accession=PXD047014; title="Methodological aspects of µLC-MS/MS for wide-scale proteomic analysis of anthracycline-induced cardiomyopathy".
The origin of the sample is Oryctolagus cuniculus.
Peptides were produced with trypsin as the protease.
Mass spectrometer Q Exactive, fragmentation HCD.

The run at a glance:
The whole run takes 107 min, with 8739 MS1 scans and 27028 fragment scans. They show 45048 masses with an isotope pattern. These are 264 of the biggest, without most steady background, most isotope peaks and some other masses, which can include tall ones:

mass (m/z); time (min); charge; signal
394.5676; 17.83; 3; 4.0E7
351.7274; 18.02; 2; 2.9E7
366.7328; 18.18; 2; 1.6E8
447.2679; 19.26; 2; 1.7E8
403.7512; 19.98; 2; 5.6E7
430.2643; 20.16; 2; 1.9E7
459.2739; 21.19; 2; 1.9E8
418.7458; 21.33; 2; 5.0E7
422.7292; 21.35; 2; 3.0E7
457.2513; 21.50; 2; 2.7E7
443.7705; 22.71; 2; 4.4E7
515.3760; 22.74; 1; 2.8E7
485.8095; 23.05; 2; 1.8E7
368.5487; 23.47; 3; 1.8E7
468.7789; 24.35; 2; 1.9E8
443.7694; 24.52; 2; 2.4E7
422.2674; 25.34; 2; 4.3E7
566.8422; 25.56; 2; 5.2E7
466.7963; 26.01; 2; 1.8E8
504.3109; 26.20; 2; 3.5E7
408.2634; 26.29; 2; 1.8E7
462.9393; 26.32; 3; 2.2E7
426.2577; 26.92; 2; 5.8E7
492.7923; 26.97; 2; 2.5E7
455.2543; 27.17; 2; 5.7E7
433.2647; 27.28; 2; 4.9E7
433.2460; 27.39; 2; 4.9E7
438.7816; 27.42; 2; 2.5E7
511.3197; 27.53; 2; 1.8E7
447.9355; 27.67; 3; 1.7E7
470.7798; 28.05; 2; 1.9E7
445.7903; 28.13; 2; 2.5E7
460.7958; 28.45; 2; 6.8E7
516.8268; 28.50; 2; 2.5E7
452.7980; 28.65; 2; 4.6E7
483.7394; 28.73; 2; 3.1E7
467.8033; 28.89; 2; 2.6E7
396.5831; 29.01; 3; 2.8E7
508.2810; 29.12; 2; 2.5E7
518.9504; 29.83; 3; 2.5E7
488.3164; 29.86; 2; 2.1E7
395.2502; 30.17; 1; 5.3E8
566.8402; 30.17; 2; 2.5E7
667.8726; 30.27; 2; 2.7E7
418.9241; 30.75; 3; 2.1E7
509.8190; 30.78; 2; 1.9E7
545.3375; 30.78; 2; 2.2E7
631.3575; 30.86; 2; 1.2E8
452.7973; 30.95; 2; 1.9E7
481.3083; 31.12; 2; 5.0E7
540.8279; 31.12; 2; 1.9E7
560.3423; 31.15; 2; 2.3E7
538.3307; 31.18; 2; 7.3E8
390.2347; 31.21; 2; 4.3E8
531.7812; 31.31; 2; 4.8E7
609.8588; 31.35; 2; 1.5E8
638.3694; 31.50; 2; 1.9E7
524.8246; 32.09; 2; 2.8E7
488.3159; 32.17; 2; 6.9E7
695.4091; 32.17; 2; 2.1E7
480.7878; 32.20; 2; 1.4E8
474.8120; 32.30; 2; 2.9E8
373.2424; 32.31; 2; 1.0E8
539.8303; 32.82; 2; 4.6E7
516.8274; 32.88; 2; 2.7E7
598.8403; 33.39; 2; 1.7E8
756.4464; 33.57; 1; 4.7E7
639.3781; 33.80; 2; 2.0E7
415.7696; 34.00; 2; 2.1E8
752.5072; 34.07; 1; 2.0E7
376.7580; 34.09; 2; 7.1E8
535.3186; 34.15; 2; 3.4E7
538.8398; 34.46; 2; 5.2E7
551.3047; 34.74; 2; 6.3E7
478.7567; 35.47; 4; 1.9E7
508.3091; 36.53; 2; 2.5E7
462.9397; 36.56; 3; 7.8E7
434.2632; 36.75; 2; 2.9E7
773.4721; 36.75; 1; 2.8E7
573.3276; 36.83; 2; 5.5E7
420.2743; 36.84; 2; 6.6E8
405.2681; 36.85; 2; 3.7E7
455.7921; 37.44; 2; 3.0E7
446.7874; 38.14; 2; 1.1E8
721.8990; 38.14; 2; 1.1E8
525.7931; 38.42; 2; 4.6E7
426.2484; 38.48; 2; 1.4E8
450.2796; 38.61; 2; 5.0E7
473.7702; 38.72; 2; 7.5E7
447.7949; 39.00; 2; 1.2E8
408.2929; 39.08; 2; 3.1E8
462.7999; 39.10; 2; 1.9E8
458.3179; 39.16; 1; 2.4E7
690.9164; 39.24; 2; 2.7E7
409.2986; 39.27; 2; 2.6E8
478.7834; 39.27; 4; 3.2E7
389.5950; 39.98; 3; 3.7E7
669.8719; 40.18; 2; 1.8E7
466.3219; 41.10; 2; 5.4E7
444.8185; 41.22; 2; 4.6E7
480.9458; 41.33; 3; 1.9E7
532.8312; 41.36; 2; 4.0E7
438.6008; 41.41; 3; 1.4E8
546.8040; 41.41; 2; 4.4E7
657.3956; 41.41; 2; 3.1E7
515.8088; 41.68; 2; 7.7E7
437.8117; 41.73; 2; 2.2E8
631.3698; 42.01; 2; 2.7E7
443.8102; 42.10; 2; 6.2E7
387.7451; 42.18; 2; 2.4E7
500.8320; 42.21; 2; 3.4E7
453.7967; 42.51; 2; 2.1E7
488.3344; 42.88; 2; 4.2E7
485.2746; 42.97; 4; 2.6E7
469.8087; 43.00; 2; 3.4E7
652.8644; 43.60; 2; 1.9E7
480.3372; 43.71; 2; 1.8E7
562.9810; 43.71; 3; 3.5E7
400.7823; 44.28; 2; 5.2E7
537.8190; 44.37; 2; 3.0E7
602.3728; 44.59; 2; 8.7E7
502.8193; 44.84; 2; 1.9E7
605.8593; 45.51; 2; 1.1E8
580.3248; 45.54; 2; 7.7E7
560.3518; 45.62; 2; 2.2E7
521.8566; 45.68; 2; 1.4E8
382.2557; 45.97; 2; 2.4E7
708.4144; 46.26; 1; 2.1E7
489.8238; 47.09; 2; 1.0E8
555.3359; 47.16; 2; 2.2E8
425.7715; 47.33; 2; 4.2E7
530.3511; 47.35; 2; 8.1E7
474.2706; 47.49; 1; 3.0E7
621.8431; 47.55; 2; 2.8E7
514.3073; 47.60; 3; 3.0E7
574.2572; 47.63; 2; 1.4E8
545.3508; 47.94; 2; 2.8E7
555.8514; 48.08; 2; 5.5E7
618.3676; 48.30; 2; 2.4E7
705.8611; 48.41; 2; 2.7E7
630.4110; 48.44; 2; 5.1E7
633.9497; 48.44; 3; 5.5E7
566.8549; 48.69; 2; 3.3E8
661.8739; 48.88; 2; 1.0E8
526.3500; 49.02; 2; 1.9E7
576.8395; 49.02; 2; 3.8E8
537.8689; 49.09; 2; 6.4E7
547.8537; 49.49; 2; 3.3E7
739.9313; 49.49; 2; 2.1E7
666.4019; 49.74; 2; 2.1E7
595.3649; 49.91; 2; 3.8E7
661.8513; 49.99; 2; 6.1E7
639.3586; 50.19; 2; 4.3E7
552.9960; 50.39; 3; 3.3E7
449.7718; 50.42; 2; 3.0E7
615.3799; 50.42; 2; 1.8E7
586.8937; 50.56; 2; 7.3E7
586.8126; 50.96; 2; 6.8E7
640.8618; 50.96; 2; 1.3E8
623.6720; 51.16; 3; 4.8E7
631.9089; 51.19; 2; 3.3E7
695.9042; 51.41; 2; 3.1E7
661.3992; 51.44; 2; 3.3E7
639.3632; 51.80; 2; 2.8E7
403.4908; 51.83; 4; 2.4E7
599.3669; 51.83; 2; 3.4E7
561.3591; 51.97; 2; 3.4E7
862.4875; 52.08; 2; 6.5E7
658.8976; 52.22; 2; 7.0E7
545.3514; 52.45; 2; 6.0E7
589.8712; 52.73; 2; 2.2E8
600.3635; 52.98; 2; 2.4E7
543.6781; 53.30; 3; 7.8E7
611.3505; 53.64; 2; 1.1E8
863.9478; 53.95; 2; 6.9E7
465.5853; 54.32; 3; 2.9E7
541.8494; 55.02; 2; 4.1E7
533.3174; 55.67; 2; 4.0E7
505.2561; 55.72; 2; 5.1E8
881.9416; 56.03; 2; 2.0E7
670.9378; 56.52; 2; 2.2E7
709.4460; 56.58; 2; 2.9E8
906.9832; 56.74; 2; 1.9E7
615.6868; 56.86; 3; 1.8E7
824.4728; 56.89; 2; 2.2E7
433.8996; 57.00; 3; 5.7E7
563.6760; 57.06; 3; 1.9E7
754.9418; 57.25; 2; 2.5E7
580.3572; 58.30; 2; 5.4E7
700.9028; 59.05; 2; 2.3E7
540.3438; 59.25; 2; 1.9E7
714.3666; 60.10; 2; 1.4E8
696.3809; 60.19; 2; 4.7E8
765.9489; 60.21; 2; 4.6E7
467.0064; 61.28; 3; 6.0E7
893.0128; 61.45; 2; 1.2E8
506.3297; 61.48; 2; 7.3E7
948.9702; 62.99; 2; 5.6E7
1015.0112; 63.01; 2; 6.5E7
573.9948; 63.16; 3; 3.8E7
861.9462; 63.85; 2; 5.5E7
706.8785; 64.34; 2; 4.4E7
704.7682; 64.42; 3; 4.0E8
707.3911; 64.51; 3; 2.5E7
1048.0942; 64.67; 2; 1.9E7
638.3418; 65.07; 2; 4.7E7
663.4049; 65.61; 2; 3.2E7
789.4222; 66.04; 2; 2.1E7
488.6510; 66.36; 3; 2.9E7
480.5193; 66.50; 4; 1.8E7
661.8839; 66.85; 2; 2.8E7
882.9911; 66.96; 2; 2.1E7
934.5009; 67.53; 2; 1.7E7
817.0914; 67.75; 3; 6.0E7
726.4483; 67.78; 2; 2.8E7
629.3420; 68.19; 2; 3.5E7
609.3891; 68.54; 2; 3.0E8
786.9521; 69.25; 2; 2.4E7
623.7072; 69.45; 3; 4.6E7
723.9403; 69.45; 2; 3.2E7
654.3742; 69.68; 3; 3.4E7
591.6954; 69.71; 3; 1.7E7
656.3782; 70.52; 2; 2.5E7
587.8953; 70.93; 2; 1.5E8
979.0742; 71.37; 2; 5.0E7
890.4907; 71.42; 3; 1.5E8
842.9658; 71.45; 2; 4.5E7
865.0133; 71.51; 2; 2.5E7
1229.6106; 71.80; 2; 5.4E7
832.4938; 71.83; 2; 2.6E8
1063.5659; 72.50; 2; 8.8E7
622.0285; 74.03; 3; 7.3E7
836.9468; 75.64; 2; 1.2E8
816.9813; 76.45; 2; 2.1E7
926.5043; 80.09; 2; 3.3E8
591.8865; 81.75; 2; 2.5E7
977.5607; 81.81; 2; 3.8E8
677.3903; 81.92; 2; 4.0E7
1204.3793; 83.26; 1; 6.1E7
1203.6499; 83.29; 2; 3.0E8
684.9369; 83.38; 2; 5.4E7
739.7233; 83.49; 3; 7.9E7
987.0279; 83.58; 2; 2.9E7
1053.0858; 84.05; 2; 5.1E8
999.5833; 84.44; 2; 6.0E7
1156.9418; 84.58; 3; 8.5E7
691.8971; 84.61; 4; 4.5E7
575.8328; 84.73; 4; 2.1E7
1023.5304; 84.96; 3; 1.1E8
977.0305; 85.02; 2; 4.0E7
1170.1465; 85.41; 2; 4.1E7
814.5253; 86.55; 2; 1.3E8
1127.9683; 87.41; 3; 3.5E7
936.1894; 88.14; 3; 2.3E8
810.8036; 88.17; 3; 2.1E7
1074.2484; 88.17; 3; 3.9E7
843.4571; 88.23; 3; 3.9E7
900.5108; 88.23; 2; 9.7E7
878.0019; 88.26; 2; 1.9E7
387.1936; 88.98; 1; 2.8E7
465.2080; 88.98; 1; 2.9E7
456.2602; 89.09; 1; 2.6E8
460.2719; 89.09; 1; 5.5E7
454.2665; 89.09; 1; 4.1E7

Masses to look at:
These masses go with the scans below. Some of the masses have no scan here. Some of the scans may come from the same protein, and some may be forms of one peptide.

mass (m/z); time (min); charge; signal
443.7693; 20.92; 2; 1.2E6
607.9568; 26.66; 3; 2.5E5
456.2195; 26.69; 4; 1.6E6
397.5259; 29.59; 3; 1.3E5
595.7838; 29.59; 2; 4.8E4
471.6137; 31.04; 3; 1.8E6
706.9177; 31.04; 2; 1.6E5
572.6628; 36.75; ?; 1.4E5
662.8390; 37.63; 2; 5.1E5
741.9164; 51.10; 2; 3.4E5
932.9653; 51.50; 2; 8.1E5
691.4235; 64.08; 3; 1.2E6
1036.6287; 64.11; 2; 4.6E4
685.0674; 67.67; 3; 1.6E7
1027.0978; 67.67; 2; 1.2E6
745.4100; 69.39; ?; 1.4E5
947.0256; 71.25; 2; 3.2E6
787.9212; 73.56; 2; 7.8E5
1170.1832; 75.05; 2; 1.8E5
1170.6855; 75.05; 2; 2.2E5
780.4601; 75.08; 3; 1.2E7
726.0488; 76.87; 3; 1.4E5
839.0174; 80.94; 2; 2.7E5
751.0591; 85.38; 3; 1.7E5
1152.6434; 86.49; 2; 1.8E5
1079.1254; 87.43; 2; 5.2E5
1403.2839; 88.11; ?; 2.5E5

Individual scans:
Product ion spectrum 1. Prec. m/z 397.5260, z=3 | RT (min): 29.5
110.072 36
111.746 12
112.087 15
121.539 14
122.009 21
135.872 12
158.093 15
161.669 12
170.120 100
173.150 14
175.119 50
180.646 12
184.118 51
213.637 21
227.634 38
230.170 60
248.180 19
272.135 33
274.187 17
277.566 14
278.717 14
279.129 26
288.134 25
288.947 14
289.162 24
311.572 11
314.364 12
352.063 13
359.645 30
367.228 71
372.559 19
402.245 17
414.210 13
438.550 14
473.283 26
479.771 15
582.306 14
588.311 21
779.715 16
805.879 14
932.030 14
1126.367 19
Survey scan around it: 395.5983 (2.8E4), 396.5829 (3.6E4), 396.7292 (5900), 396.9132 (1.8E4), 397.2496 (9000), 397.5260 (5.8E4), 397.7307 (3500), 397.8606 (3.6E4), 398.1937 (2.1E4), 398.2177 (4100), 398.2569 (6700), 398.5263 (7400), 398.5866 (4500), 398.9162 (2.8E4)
Rank 1: [TMT6plex]-HSC[Methylthio]DALNR
Confidence: 99%
From: Pyridoxal-dependent decarboxylase domain-containing protein 1 (PDXDC1, A0A5F9DKU8)
Annotation: y1 = 175.119, y2 = 289.162, y3 = 402.245, y4 = 473.283, y5 = 588.311, b1 = 367.228, b1^2+ = 184.118, b2^2+ = 227.634, b4^2+ = 359.645, y1-NH3 = 158.093, y2-NH3 = 272.135, internal SC[Methylthio]D = 352.063, imm(H) = 110.072, imm(R-NH3) = 112.087, cleaved tag = 230.170

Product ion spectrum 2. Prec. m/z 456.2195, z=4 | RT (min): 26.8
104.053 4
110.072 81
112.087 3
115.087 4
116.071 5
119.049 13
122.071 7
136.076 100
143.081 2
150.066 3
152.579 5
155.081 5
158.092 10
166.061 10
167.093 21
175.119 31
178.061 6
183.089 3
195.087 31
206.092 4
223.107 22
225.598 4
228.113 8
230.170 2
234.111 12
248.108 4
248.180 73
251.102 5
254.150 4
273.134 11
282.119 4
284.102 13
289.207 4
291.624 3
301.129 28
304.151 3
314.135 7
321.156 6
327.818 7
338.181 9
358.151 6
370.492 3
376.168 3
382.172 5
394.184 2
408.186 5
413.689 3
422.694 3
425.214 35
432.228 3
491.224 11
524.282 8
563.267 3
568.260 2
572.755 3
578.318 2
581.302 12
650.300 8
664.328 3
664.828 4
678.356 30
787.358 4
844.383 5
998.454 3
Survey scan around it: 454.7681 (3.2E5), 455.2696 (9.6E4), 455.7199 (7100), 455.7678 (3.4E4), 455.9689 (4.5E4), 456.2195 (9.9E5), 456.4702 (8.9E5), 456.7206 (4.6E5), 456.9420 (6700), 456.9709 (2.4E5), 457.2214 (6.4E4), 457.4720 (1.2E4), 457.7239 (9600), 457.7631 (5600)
Rank 1: [TMT6plex]-YHGHSMSDPGVSYR
Confidence: 90%
From: Pyruvate dehydrogenase E1 component subunit alpha (PDHA1, A0A5F9DSA1)
Annotation: y1 = 175.119, y2 = 338.181, y3 = 425.214, y4 = 524.282, y5 = 581.302, y6 = 678.356, b8^2+ = 572.755, b8^3+ = 382.172, y1-NH3 = 158.092, y2-NH3 = 321.156, y3-NH3 = 408.186, internal PG = 155.081, internal HG-CO = 167.093, internal HG = 195.087, internal SY-CO = 223.107, internal SY = 251.102, internal PGV = 254.150, internal GHS = 282.119, imm(M) = 104.053, imm(H) = 110.072, imm(R-NH3) = 112.087, imm(Y) = 136.076, cleaved tag = 230.170

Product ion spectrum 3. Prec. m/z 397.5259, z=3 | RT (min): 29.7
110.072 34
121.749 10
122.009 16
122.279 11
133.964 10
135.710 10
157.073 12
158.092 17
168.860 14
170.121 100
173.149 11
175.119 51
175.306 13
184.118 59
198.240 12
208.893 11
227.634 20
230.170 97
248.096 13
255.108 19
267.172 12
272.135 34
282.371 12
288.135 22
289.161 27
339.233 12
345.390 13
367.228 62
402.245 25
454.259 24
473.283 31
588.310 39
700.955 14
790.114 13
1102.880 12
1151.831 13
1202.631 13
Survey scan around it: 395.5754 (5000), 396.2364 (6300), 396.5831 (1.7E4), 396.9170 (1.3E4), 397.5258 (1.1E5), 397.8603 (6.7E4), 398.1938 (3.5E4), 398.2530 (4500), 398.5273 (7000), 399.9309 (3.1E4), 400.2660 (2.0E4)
The same precursor as scan 1 and at about the same time. The peaks in common include that scan's b1, b1^2+, b2^2+, y1, y2, y3, y4 and y5.
Rank 1: [TMT6plex]-HSC[Methylthio]DALNR
Confidence: 99%
From: Pyridoxal-dependent decarboxylase domain-containing protein 1 (PDXDC1, A0A5F9DKU8)
Annotation: y1 = 175.119, y2 = 289.161, y3 = 402.245, y4 = 473.283, y5 = 588.310, b1 = 367.228, b1^2+ = 184.118, b2 = 454.259, b2^2+ = 227.634, y1-NH3 = 158.092, y2-NH3 = 272.135, a1 = 339.233, imm(H) = 110.072, cleaved tag = 230.170

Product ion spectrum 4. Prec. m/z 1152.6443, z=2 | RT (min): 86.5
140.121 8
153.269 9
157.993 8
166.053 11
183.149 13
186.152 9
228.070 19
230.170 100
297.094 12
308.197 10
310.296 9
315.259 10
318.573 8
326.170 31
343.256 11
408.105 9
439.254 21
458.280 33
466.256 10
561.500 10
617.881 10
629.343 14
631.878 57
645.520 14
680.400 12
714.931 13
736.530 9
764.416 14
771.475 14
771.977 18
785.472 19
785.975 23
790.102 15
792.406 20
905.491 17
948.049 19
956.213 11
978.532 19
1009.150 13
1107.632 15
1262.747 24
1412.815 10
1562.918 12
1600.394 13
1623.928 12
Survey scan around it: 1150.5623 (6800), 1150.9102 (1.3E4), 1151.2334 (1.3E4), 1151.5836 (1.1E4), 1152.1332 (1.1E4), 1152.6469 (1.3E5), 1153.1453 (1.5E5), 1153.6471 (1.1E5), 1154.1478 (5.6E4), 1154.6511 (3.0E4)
Rank 1: [TMT6plex]-LDGNYLK[TMT6plex]PPIPLDLMM[Oxidation]
Confidence: 60%
Could also be: [TMT6plex]-LDGNYLK[TMT6plex]PPIPLDLM[Oxidation]M [35%]
From: Proline and arginine rich end leucine rich repeat protein (PRELP, G1SXR1)
Annotation (first sequence): y1 = 166.053, y2 = 297.094, b1 = 343.256, b2 = 458.280, b4 = 629.343, b5 = 792.406, b6 = 905.491, b7 = 1262.747, b8^2+ = 680.400, b10^2+ = 785.472, b13^2+ = 948.049, y9-CH4SO = 978.532, a1 = 315.259, a5 = 764.416, internal PPI = 308.197, internal PLD = 326.170, internal IPLD = 439.254, cleaved tag = 230.170, b10^2+ isotope = 785.975

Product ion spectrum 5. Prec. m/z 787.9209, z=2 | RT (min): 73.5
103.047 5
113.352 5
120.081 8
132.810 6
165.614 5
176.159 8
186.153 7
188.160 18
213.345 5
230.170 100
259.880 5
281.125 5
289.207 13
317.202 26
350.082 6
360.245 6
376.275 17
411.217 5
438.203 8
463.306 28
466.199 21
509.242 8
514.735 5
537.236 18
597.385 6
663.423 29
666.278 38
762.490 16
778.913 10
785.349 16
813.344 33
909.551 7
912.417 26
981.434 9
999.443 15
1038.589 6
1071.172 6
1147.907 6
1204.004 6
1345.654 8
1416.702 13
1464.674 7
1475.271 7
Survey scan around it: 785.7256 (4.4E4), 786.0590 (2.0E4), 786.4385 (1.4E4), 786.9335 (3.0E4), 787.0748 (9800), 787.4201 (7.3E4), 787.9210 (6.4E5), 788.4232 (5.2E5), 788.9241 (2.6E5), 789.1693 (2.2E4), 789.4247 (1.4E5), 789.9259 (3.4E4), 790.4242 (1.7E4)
Rank 1: [TMT6plex]-SC[Methylthio]AEFVSLSK[TMT6plex]
Confidence: 99%
From: ATP synthase peripheral stalk subunit d (ATP5PD, G1T9N2)
Annotation: y1 = 376.275, y2 = 463.306, y4 = 663.423, y5 = 762.490, y6 = 909.551, b1 = 317.202, b2 = 466.199, b3 = 537.236, b4 = 666.278, b5 = 813.344, b6 = 912.417, b7 = 999.443, b7-H2O = 981.434, a1 = 289.207, a2 = 438.203, a3 = 509.242, a5 = 785.349, precursor-H2O^2+ = 778.913, internal C[Methylthio]AE = 350.082, imm(F) = 120.081, cleaved tag = 230.170

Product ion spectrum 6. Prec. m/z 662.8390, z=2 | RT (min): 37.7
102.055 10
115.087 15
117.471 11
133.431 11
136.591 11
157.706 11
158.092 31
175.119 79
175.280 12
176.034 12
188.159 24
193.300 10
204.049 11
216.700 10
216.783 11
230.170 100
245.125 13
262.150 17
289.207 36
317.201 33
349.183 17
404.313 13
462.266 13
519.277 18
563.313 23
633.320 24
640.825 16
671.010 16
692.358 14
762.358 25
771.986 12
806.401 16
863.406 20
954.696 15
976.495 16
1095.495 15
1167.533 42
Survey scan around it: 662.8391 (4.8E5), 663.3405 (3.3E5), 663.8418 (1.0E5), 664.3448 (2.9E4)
Rank 1: [TMT6plex]-SW[Oxidation]NETLSSR
Confidence: 90%
From: ATP synthase peripheral stalk subunit d (ATP5PD, G1T9N2)
Annotation: y1 = 175.119, y2 = 262.150, y3 = 349.183, y4 = 462.266, y5 = 563.313, y6 = 692.358, y7 = 806.401, b1 = 317.201, b2 = 519.277, b3 = 633.320, b4 = 762.358, b5 = 863.406, b6 = 976.495, y1-NH3 = 158.092, y2-NH3 = 245.125, a1 = 289.207, imm(E) = 102.055, cleaved tag = 230.170

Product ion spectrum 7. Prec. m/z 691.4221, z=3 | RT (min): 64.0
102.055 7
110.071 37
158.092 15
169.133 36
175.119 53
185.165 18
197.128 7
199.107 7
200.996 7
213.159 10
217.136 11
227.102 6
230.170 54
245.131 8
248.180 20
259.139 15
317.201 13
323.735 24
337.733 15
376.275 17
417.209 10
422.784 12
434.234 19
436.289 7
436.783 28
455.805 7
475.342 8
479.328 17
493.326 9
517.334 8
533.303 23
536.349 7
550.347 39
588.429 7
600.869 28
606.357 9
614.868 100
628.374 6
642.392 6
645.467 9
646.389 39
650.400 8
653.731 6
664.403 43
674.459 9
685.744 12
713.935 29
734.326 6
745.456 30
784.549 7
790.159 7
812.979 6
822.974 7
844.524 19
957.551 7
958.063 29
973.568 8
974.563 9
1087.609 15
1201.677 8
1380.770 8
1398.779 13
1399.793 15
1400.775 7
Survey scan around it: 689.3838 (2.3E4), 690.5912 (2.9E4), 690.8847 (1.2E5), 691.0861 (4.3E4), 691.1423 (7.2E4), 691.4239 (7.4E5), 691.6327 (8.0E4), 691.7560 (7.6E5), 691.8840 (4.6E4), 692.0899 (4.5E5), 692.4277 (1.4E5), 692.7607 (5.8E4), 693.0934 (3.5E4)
Rank 1: [TMT6plex]-SK[TMT6plex]PTLNEVVIVSATR
Confidence: 99%
From: Acetyl-CoA acetyltransferase, mitochondrial (ACAT1, G1SIJ2)
Annotation: y1 = 175.119, y4 = 434.234, y5 = 533.303, y6 = 646.389, y7 = 745.456, y8 = 844.524, y9 = 973.568, y10 = 1087.609, b1 = 317.201, b2 = 674.459, b2^2+ = 337.733, b4^2+ = 436.783, b5^2+ = 493.326, b6^2+ = 550.347, b7^2+ = 614.868, b8^2+ = 664.403, b9^2+ = 713.935, y1-NH3 = 158.092, y2-NH3 = 259.139, y4-NH3 = 417.209, y6-H2O = 628.374, y13-H2O = 1380.770, b7-NH3^2+ = 606.357, precursor-NH3^3+ = 685.744, internal VI-CO = 185.165, internal PT = 199.107, internal VI = 213.159, imm(E) = 102.055, cleaved tag = 230.170, y9 isotope = 974.563

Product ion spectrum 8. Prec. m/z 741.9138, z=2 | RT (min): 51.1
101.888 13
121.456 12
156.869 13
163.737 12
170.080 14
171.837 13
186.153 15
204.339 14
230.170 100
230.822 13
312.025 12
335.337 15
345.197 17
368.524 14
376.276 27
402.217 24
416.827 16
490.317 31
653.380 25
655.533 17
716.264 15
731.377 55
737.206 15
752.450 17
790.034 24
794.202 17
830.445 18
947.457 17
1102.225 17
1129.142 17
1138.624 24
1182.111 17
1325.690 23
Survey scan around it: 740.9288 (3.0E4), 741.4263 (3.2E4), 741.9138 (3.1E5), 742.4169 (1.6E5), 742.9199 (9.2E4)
Rank 1: [TMT6plex]-DGLTDVYNK[TMT6plex]
Confidence: 99%
From: Acetyl-CoA acetyltransferase, mitochondrial (ACAT1, G1SIJ2)
Annotation: y1 = 376.276, y2 = 490.317, y3 = 653.380, y4 = 752.450, y8 = 1138.624, b1 = 345.197, b2 = 402.217, b5 = 731.377, b6 = 830.445, cleaved tag = 230.170

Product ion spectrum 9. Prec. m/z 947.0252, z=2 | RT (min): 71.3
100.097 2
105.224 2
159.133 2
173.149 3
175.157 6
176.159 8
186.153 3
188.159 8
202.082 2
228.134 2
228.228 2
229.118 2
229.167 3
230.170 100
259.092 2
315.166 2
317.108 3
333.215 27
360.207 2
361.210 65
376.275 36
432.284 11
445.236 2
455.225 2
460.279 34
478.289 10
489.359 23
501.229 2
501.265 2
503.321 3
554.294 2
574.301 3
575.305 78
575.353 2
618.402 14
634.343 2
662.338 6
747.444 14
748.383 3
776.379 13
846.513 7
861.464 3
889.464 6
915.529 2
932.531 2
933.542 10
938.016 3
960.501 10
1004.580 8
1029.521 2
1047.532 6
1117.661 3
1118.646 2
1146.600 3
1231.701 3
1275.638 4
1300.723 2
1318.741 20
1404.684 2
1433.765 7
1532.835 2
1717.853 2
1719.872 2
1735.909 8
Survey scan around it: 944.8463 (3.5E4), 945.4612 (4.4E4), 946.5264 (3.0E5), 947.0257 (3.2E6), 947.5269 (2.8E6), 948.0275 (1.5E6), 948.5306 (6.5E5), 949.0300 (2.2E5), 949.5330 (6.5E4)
Rank 1: [TMT6plex]-MVN[Deamidated]SNLASVEELK[TMT6plex]
Confidence: 99%
From: Pyruvate dehydrogenase E1 component subunit alpha (PDHA1, A0A5F9DSA1)
Annotation: y1 = 376.275, y2 = 489.359, y3 = 618.402, y4 = 747.444, y5 = 846.513, y6 = 933.542, y7 = 1004.580, y8 = 1117.661, y9 = 1231.701, y10 = 1318.741, y11 = 1433.765, y12 = 1532.835, b1 = 361.210, b2 = 460.279, b3 = 575.305, b4 = 662.338, b5 = 776.379, b6 = 889.464, b7 = 960.501, b8 = 1047.532, b9 = 1146.600, b10 = 1275.638, b11 = 1404.684, y6-H2O = 915.529, y10-H2O = 1300.723, b8-H2O = 1029.521, a1 = 333.215, a2 = 432.284, a4 = 634.343, a5 = 748.383, a6 = 861.464, precursor-H2O^2+ = 938.016, internal SN = 202.082, internal NL = 228.134, internal VE = 229.118, internal EE = 259.092, internal SNL = 315.166, internal N[Deamidated]SN = 317.108, cleaved tag = 230.170

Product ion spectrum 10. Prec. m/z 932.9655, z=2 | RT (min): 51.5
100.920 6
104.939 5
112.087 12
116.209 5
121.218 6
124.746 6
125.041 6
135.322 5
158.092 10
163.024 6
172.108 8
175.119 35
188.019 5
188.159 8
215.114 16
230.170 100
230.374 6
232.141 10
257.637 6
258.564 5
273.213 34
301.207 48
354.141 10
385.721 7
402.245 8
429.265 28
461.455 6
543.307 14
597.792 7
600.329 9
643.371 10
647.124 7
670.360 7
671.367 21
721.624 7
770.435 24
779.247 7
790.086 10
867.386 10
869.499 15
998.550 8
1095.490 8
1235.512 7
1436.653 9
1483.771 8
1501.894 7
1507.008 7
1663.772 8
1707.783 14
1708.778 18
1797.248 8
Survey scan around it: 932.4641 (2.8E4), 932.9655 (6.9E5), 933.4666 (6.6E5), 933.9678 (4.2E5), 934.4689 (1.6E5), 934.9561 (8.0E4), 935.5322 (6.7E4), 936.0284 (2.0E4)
Rank 1: [TMT6plex]-AQGGGAVVENTTC[Methylthio]GIGR
Confidence: 99%
From: N-acetyltaurine hydrolase (PTER, G1SGJ7)
Annotation: y1 = 175.119, y2 = 232.141, y4 = 402.245, y8 = 867.386, y10 = 1095.490, y15 = 1436.653, b1 = 301.207, b2 = 429.265, b4 = 543.307, b5 = 600.329, b6 = 671.367, b7 = 770.435, b8 = 869.499, b9 = 998.550, y1-NH3 = 158.092, y2-NH3 = 215.114, a1 = 273.213, a6 = 643.371, imm(R-NH3) = 112.087, cleaved tag = 230.170

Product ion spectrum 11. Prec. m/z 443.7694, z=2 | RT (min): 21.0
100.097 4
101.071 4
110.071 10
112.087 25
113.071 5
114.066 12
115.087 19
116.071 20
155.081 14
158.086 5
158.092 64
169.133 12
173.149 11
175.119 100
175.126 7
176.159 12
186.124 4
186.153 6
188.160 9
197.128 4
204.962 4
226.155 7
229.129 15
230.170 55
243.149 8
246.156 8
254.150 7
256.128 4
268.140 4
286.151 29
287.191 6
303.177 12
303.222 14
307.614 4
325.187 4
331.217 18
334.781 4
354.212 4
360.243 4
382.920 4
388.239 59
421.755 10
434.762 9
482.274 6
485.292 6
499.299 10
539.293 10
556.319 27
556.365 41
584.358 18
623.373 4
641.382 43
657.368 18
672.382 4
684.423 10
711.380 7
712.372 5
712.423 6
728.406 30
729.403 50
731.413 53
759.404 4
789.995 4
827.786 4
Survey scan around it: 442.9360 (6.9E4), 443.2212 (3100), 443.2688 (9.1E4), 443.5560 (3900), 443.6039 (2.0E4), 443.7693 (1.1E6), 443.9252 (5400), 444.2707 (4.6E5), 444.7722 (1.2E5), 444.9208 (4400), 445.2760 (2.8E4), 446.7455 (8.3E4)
Rank 1: [TMT6plex]-TGPVGAR
Confidence: 80%
Could also be: anything else [20%]
From: Collagen type V alpha 3 chain (COL5A3, A0A5F9CFJ2), if the peptide is right
Annotation: y1 = 175.119, y2 = 246.156, y3 = 303.177, y5 = 499.299, y6 = 556.319, b1 = 331.217, b2 = 388.239, b3 = 485.292, b4 = 584.358, b5 = 641.382, b6 = 712.423, y1-NH3 = 158.092, y2-NH3 = 229.129, y3-NH3 = 286.151, y5-NH3 = 482.274, y6-NH3 = 539.293, b5-H2O = 623.373, a1 = 303.222, a2 = 360.243, a4 = 556.365, a6 = 684.423, precursor-H2O^2+ = 434.762, internal GP = 155.081, internal PV-CO = 169.133, internal PV = 197.128, internal GPV = 254.150, internal PVGA = 325.187, imm(R-NH3) = 112.087, cleaved tag = 230.170

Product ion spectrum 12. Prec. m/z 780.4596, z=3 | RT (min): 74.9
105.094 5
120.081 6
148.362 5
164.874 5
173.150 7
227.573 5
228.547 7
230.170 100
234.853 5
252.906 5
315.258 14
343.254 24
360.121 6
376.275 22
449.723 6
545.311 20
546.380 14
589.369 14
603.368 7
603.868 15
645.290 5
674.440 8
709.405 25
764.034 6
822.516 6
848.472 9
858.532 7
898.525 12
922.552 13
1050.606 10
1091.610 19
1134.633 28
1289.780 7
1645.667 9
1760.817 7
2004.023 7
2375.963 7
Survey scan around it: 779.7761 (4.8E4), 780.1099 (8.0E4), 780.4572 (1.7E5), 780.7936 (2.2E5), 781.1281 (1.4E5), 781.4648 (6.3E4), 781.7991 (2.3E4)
Rank 1: [TMT6plex]-LSDGVFK[TMT6plex]PDTFQGLK[TMT6plex]
Confidence: 99%
From: Proline and arginine rich end leucine rich repeat protein (PRELP, G1SXR1)
Annotation: y1 = 376.275, y3 = 546.380, y4 = 674.440, y6 = 922.552, y8 = 1134.633, b1 = 343.254, b3 = 545.311, b6 = 848.472, b7^2+ = 603.368, b9^2+ = 709.405, a1 = 315.258, imm(F) = 120.081, cleaved tag = 230.170

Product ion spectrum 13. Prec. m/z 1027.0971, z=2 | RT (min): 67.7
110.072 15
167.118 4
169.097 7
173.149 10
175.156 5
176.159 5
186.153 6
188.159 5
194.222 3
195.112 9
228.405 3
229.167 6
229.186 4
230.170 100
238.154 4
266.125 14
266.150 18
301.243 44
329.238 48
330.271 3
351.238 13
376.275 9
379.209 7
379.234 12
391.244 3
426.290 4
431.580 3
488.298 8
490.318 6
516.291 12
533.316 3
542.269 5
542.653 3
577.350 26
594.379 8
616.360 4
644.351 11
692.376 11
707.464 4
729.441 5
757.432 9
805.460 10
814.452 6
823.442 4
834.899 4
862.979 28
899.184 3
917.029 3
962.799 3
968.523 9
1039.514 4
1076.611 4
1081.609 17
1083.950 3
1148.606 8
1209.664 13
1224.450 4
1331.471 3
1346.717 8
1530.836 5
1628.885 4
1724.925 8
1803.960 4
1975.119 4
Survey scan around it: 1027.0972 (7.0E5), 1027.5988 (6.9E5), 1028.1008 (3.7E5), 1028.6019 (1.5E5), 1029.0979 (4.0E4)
Rank 1: [TMT6plex]-VPPAIHQLYLDSNK[TMT6plex]
Confidence: 99%
From: Proline and arginine rich end leucine rich repeat protein (PRELP, G1SXR1)
Annotation: y1 = 376.275, y2 = 490.318, y3 = 577.350, y4 = 692.376, y5 = 805.460, y6 = 968.523, y7 = 1081.609, y8 = 1209.664, y9 = 1346.717, y11 = 1530.836, y12^2+ = 814.452, y13^2+ = 862.979, b1 = 329.238, b2 = 426.290, b4 = 594.379, b5 = 707.464, b9-NH3^2+ = 616.360, a1 = 301.243, internal PP-CO = 167.118, internal PA = 169.097, internal PP = 195.112, internal HQ = 266.125, internal PPA = 266.150, internal IHQ = 379.209, internal PPAI = 379.234, internal PPAIH = 516.291, internal HQLY = 542.269, internal PPAIHQ = 644.351, imm(H) = 110.072, cleaved tag = 230.170

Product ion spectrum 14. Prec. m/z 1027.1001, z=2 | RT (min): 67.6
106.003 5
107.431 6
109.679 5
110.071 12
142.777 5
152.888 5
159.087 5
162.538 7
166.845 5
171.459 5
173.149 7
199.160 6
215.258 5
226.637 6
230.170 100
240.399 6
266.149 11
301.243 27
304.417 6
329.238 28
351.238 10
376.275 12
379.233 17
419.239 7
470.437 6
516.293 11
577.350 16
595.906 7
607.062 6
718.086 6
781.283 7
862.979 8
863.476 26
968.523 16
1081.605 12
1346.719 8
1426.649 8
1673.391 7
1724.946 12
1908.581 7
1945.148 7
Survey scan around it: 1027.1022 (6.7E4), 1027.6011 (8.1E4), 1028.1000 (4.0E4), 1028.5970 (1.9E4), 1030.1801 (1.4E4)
The same precursor as scan 13 and at about the same time. Shared peaks include that scan's b1, y1, y3, y6, y7, y9 and y13^2+.
Rank 1: [TMT6plex]-VPPAIHQLYLDSNK[TMT6plex]
Confidence: 90%
From: Proline and arginine rich end leucine rich repeat protein (PRELP, G1SXR1)
Annotation: y1 = 376.275, y3 = 577.350, y6 = 968.523, y7 = 1081.605, y9 = 1346.719, y13 = 1724.946, y13^2+ = 862.979, b1 = 329.238, a1 = 301.243, internal PPA = 266.149, internal PPAI = 379.233, internal PAIH = 419.239, internal PPAIH = 516.293, imm(H) = 110.071, cleaved tag = 230.170

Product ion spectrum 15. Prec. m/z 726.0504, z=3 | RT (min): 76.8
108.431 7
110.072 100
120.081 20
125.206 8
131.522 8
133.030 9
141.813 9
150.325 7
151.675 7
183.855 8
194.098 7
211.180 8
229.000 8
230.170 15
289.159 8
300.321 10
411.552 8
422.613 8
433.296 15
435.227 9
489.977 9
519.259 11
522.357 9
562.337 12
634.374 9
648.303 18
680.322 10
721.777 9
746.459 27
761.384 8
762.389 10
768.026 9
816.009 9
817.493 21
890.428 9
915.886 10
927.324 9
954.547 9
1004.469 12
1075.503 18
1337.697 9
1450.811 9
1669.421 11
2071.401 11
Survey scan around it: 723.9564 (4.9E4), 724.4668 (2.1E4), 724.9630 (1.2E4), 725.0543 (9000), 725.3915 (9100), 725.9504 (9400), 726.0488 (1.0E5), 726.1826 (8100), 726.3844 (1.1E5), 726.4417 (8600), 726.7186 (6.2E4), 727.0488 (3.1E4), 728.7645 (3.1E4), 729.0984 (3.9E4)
Rank 1: [TMT6plex]-SSDEIENAFHALAEGK[TMT6plex]
Confidence: 99%
From: Spectrin alpha chain, erythrocytic 1 (SPTA1, G1STR7)
Annotation: y2 = 433.296, y3 = 562.337, y5 = 746.459, y6 = 817.493, y7 = 954.547, b3 = 519.259, b4 = 648.303, b5 = 761.384, b6 = 890.428, b7 = 1004.469, b8 = 1075.503, b10^2+ = 680.322, imm(H) = 110.072, imm(F) = 120.081, cleaved tag = 230.170

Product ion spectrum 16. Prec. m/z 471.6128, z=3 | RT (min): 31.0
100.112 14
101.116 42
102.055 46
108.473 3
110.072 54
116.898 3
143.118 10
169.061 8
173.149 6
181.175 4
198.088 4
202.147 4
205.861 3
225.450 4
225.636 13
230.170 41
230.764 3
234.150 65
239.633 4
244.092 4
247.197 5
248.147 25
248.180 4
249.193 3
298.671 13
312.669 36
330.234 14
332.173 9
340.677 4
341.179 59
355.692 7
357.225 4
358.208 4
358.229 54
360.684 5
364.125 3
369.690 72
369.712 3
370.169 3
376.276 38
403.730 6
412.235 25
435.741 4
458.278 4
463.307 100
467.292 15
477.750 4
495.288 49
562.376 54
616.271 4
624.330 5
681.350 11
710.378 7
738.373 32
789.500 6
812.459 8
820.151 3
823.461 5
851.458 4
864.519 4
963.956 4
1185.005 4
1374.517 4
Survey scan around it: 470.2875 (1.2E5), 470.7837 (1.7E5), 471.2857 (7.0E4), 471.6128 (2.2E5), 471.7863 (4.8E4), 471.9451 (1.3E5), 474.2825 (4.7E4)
Rank 1: [TMT6plex]-QHEGGIVSK[TMT6plex]
Confidence: 99%
From: Heat shock protein beta-8 (HSPB8, G1SLY5)
Annotation: y1 = 376.276, y2 = 463.307, y3 = 562.376, y6 = 789.500, b1 = 358.229, b2 = 495.288, b2^2+ = 248.147, b3 = 624.330, b3^2+ = 312.669, b4 = 681.350, b4^2+ = 341.179, b5 = 738.373, b5^2+ = 369.690, b6 = 851.458, b2-NH3^2+ = 239.633, b4-H2O^2+ = 332.173, b5-H2O^2+ = 360.684, a1 = 330.234, a2 = 467.292, a5 = 710.378, a6 = 823.461, internal EGG = 244.092, imm(E) = 102.055, imm(H) = 110.072, cleaved tag = 230.170

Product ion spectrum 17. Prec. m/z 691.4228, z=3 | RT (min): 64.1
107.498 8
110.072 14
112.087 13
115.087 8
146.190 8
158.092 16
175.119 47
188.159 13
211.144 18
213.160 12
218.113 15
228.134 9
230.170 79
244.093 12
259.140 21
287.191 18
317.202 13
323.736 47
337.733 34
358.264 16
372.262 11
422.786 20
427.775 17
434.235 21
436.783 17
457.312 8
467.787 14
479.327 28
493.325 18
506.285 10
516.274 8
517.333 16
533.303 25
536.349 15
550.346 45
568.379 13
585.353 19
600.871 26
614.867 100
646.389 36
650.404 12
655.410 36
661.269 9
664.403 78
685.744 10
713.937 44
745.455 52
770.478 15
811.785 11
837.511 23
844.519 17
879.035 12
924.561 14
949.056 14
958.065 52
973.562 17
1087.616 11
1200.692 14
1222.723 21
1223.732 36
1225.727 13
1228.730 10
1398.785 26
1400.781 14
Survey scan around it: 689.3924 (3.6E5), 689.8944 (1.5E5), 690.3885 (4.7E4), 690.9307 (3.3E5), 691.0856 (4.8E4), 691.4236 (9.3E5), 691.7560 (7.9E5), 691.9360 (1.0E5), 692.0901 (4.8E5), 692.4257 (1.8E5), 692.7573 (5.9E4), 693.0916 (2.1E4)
Same precursor as scan 7 and at about the same time. Recurring here: that scan's y1, y4, y5, y6, y7, y8, y9 and y10.
Rank 1: [TMT6plex]-SK[TMT6plex]PTLNEVVIVSATR
Confidence: 99%
From: Acetyl-CoA acetyltransferase, mitochondrial (ACAT1, G1SIJ2)
Annotation: y1 = 175.119, y4 = 434.235, y5 = 533.303, y6 = 646.389, y7 = 745.455, y8 = 844.519, y9 = 973.562, y10 = 1087.616, y11 = 1200.692, y13 = 1398.785, b1 = 317.202, b2^2+ = 337.733, b4^2+ = 436.783, b5^2+ = 493.325, b6^2+ = 550.346, b7 = 1228.730, b7^2+ = 614.867, b8^2+ = 664.403, b9^2+ = 713.937, b10^2+ = 770.478, y1-NH3 = 158.092, y2-NH3 = 259.140, y5-NH3 = 516.274, b4-H2O^2+ = 427.775, precursor-NH3^3+ = 685.744, internal VI = 213.160, internal LN = 228.134, internal NE = 244.093, imm(R-NH3) = 112.087, cleaved tag = 230.170

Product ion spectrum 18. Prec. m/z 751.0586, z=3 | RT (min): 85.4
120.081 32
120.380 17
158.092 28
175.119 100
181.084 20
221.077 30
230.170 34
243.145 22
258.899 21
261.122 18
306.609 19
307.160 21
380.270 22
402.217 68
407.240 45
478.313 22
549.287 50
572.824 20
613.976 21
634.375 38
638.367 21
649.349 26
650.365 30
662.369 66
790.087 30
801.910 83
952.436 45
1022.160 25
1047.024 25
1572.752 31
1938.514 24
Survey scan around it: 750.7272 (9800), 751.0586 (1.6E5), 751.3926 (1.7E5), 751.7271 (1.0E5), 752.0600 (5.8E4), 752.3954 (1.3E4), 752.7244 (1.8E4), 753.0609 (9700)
Rank 1: [TMT6plex]-GDFIPGLRVDGMDILC[Methylthio]VR
Confidence: 90%
From: Pyruvate dehydrogenase E1 component subunit alpha (PDHA1, A0A5F9DSA1)
Annotation: y1 = 175.119, y5 = 649.349, y8 = 952.436, b2 = 402.217, b3 = 549.287, b4 = 662.369, b10^2+ = 650.365, b13^2+ = 801.910, y1-NH3 = 158.092, y14-NH3 = 1572.752, a4 = 634.375, imm(F) = 120.081, cleaved tag = 230.170

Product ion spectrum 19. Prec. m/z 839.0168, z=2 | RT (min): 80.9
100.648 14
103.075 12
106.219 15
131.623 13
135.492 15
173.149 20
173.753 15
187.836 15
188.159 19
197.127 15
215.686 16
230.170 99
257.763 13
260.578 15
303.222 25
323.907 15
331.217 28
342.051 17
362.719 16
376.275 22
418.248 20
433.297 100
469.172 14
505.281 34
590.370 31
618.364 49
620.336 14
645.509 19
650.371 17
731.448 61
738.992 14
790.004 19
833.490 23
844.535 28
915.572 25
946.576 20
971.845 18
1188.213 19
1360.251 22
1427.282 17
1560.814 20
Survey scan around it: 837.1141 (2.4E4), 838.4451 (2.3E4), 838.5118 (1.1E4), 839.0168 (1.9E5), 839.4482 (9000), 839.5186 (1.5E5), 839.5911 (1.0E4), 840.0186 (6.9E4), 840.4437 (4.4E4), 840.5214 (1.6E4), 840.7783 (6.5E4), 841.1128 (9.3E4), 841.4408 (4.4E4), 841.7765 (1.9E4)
Rank 1: [TMT6plex]-TSSIIIALTDGK[TMT6plex]
Confidence: 99%
From: Anthrax toxin receptor (ANTXR2, A0A5F9DHV7)
Annotation: y1 = 376.275, y2 = 433.297, y6 = 833.490, y7 = 946.576, b1 = 331.217, b2 = 418.248, b3 = 505.281, b4 = 618.364, b5 = 731.448, b6 = 844.535, b7 = 915.572, a1 = 303.222, a4 = 590.370, cleaved tag = 230.170

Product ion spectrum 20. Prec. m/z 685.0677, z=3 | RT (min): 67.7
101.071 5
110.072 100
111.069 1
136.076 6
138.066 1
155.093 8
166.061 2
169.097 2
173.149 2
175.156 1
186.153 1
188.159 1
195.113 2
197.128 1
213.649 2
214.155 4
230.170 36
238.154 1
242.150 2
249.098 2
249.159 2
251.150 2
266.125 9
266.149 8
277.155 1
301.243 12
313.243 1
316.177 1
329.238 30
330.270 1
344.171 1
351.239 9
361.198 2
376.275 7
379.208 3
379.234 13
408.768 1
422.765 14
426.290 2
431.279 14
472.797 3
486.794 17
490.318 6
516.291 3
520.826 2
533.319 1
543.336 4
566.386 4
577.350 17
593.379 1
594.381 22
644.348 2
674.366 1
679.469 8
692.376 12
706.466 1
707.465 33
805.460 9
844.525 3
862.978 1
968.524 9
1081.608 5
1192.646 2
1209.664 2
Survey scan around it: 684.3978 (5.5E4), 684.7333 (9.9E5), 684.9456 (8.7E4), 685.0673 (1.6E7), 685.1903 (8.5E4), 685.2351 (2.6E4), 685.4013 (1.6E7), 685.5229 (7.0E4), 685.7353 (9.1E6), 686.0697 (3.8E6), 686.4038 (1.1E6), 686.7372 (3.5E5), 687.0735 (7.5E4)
Same neutral mass as scan 13, in a different charge state and at about the same time. The peaks in common include that scan's y2, y3, y4, y5, y6, y7, y8 and y13^2+.
Rank 1: [TMT6plex]-VPPAIHQLYLDSNK[TMT6plex]
Confidence: 99%
From: Proline and arginine rich end leucine rich repeat protein (PRELP, G1SXR1)
Annotation: y1 = 376.275, y2 = 490.318, y3 = 577.350, y4 = 692.376, y5 = 805.460, y6 = 968.524, y7 = 1081.608, y8 = 1209.664, y13^2+ = 862.978, b1 = 329.238, b2 = 426.290, b4 = 594.381, b5 = 707.465, b6 = 844.525, b6^2+ = 422.765, b7^2+ = 486.794, b8^2+ = 543.336, y4-H2O = 674.366, y8-NH3 = 1192.646, a1 = 301.243, a4 = 566.386, a5 = 679.469, internal PA = 169.097, internal PP = 195.113, internal QL-CO = 214.155, internal QL = 242.150, internal LY-CO = 249.159, internal IH = 251.150, internal HQ = 266.125, internal PPA = 266.149, internal LY = 277.155, internal IHQ = 379.208, internal PPAI = 379.234, internal PPAIH = 516.291, internal PPAIHQ = 644.348, imm(Q) = 101.071, imm(H) = 110.072, imm(Y) = 136.076, cleaved tag = 230.170

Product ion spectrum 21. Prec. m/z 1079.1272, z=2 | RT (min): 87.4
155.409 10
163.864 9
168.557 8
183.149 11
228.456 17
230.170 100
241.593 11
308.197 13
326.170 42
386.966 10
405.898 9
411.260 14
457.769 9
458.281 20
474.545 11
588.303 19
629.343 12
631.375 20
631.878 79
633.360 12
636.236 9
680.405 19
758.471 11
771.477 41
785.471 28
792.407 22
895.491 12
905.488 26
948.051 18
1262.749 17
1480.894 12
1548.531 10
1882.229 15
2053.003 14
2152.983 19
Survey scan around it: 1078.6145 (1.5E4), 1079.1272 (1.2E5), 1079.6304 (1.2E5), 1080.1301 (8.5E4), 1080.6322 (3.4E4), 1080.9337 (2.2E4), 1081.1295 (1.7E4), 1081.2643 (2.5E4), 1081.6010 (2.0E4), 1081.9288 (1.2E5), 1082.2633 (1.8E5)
Rank 1: [TMT6plex]-LDGNYLK[TMT6plex]PPIPLDLM
Confidence: 99%
From: Proline and arginine rich end leucine rich repeat protein (PRELP, G1SXR1)
Annotation: y5 = 588.303, y8 = 895.491, b2 = 458.281, b4 = 629.343, b5 = 792.407, b6 = 905.488, b7 = 1262.749, b7^2+ = 631.878, b8^2+ = 680.405, b10^2+ = 785.471, b13^2+ = 948.051, internal PPI = 308.197, internal PLD = 326.170, internal PPIPLD = 633.360, cleaved tag = 230.170

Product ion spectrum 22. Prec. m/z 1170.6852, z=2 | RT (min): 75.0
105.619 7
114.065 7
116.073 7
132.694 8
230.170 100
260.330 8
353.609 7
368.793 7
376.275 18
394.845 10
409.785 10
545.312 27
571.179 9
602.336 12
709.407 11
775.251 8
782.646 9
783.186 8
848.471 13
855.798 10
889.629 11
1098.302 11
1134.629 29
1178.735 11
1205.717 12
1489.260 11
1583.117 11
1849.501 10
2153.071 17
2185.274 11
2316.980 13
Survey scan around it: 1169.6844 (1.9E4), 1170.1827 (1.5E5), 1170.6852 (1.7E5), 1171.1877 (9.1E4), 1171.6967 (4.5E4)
Rank 1: [TMT6plex]-LSDGVFK[TMT6plex]PDTFQGLK[TMT6plex] selected as M+1
Confidence: 90%
From: Proline and arginine rich end leucine rich repeat protein (PRELP, G1SXR1)
Annotation: y1 = 376.275, y8 = 1134.629, b3 = 545.312, b4 = 602.336, b6 = 848.471, b9^2+ = 709.407, cleaved tag = 230.170

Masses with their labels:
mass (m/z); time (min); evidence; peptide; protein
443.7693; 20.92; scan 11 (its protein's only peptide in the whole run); [TMT6plex]-TGPVGAR (uncertain); COL5A3, if the peptide is right (rests on one peptide)
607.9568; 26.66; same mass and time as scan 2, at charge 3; [TMT6plex]-YHGHSMSDPGVSYR; PDHA1
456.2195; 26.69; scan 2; [TMT6plex]-YHGHSMSDPGVSYR; PDHA1
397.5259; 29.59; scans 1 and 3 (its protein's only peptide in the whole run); [TMT6plex]-HSC[Methylthio]DALNR; PDXDC1 (rests on one peptide)
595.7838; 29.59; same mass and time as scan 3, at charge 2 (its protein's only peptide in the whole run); [TMT6plex]-HSC[Methylthio]DALNR; PDXDC1 (rests on one peptide)
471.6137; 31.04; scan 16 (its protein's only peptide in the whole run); [TMT6plex]-QHEGGIVSK[TMT6plex]; HSPB8 (rests on one peptide)
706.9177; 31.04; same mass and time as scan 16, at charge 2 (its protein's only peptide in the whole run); [TMT6plex]-QHEGGIVSK[TMT6plex]; HSPB8 (rests on one peptide)
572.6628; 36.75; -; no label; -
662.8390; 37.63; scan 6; [TMT6plex]-SW[Oxidation]NETLSSR; ATP5PD
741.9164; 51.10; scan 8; [TMT6plex]-DGLTDVYNK[TMT6plex]; ACAT1
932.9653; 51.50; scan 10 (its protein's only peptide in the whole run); [TMT6plex]-AQGGGAVVENTTC[Methylthio]GIGR; PTER (rests on one peptide)
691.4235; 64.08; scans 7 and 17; [TMT6plex]-SK[TMT6plex]PTLNEVVIVSATR; ACAT1
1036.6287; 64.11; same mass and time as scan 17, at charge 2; [TMT6plex]-SK[TMT6plex]PTLNEVVIVSATR; ACAT1
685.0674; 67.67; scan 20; [TMT6plex]-VPPAIHQLYLDSNK[TMT6plex]; PRELP
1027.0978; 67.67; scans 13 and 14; [TMT6plex]-VPPAIHQLYLDSNK[TMT6plex]; PRELP
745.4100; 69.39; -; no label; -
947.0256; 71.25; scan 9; [TMT6plex]-MVN[Deamidated]SNLASVEELK[TMT6plex]; PDHA1
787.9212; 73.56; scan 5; [TMT6plex]-SC[Methylthio]AEFVSLSK[TMT6plex]; ATP5PD
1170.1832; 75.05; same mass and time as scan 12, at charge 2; [TMT6plex]-LSDGVFK[TMT6plex]PDTFQGLK[TMT6plex]; PRELP
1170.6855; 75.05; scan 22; [TMT6plex]-LSDGVFK[TMT6plex]PDTFQGLK[TMT6plex] selected as M+1; PRELP
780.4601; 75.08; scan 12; [TMT6plex]-LSDGVFK[TMT6plex]PDTFQGLK[TMT6plex]; PRELP
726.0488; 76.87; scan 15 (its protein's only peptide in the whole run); [TMT6plex]-SSDEIENAFHALAEGK[TMT6plex]; SPTA1 (rests on one peptide)
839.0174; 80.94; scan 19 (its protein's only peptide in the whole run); [TMT6plex]-TSSIIIALTDGK[TMT6plex]; ANTXR2 (rests on one peptide)
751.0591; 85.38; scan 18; [TMT6plex]-GDFIPGLRVDGMDILC[Methylthio]VR; PDHA1
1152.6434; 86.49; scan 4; [TMT6plex]-LDGNYLK[TMT6plex]PPIPLDLMM[Oxidation] (site uncertain); PRELP
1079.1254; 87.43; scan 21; [TMT6plex]-LDGNYLK[TMT6plex]PPIPLDLM; PRELP
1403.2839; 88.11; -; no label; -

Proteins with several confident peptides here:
- Scans 2, 9 and 18: 3 peptides of Pyruvate dehydrogenase E1 component subunit alpha (PDHA1, A0A5F9DSA1). These scans cover residues 255-272, 298-311 and 333-345 of its 399 residues.
- Scans 4, 12, 13, 14, 20, 21 and 22: 4 peptides of Proline and arginine rich end leucine rich repeat protein (PRELP, G1SXR1). These scans cover residues 205-219, 238-251 and 355-370 of its 380 residues.
- Scans 5 and 6: 2 peptides of ATP synthase peripheral stalk subunit d (ATP5PD, G1T9N2). These scans cover residues 33-41 and 76-85 of its 137 residues.
- Scans 7, 8 and 17: 2 peptides of Acetyl-CoA acetyltransferase, mitochondrial (ACAT1, G1SIJ2). These scans cover residues 35-49 and 182-190 of its 427 residues.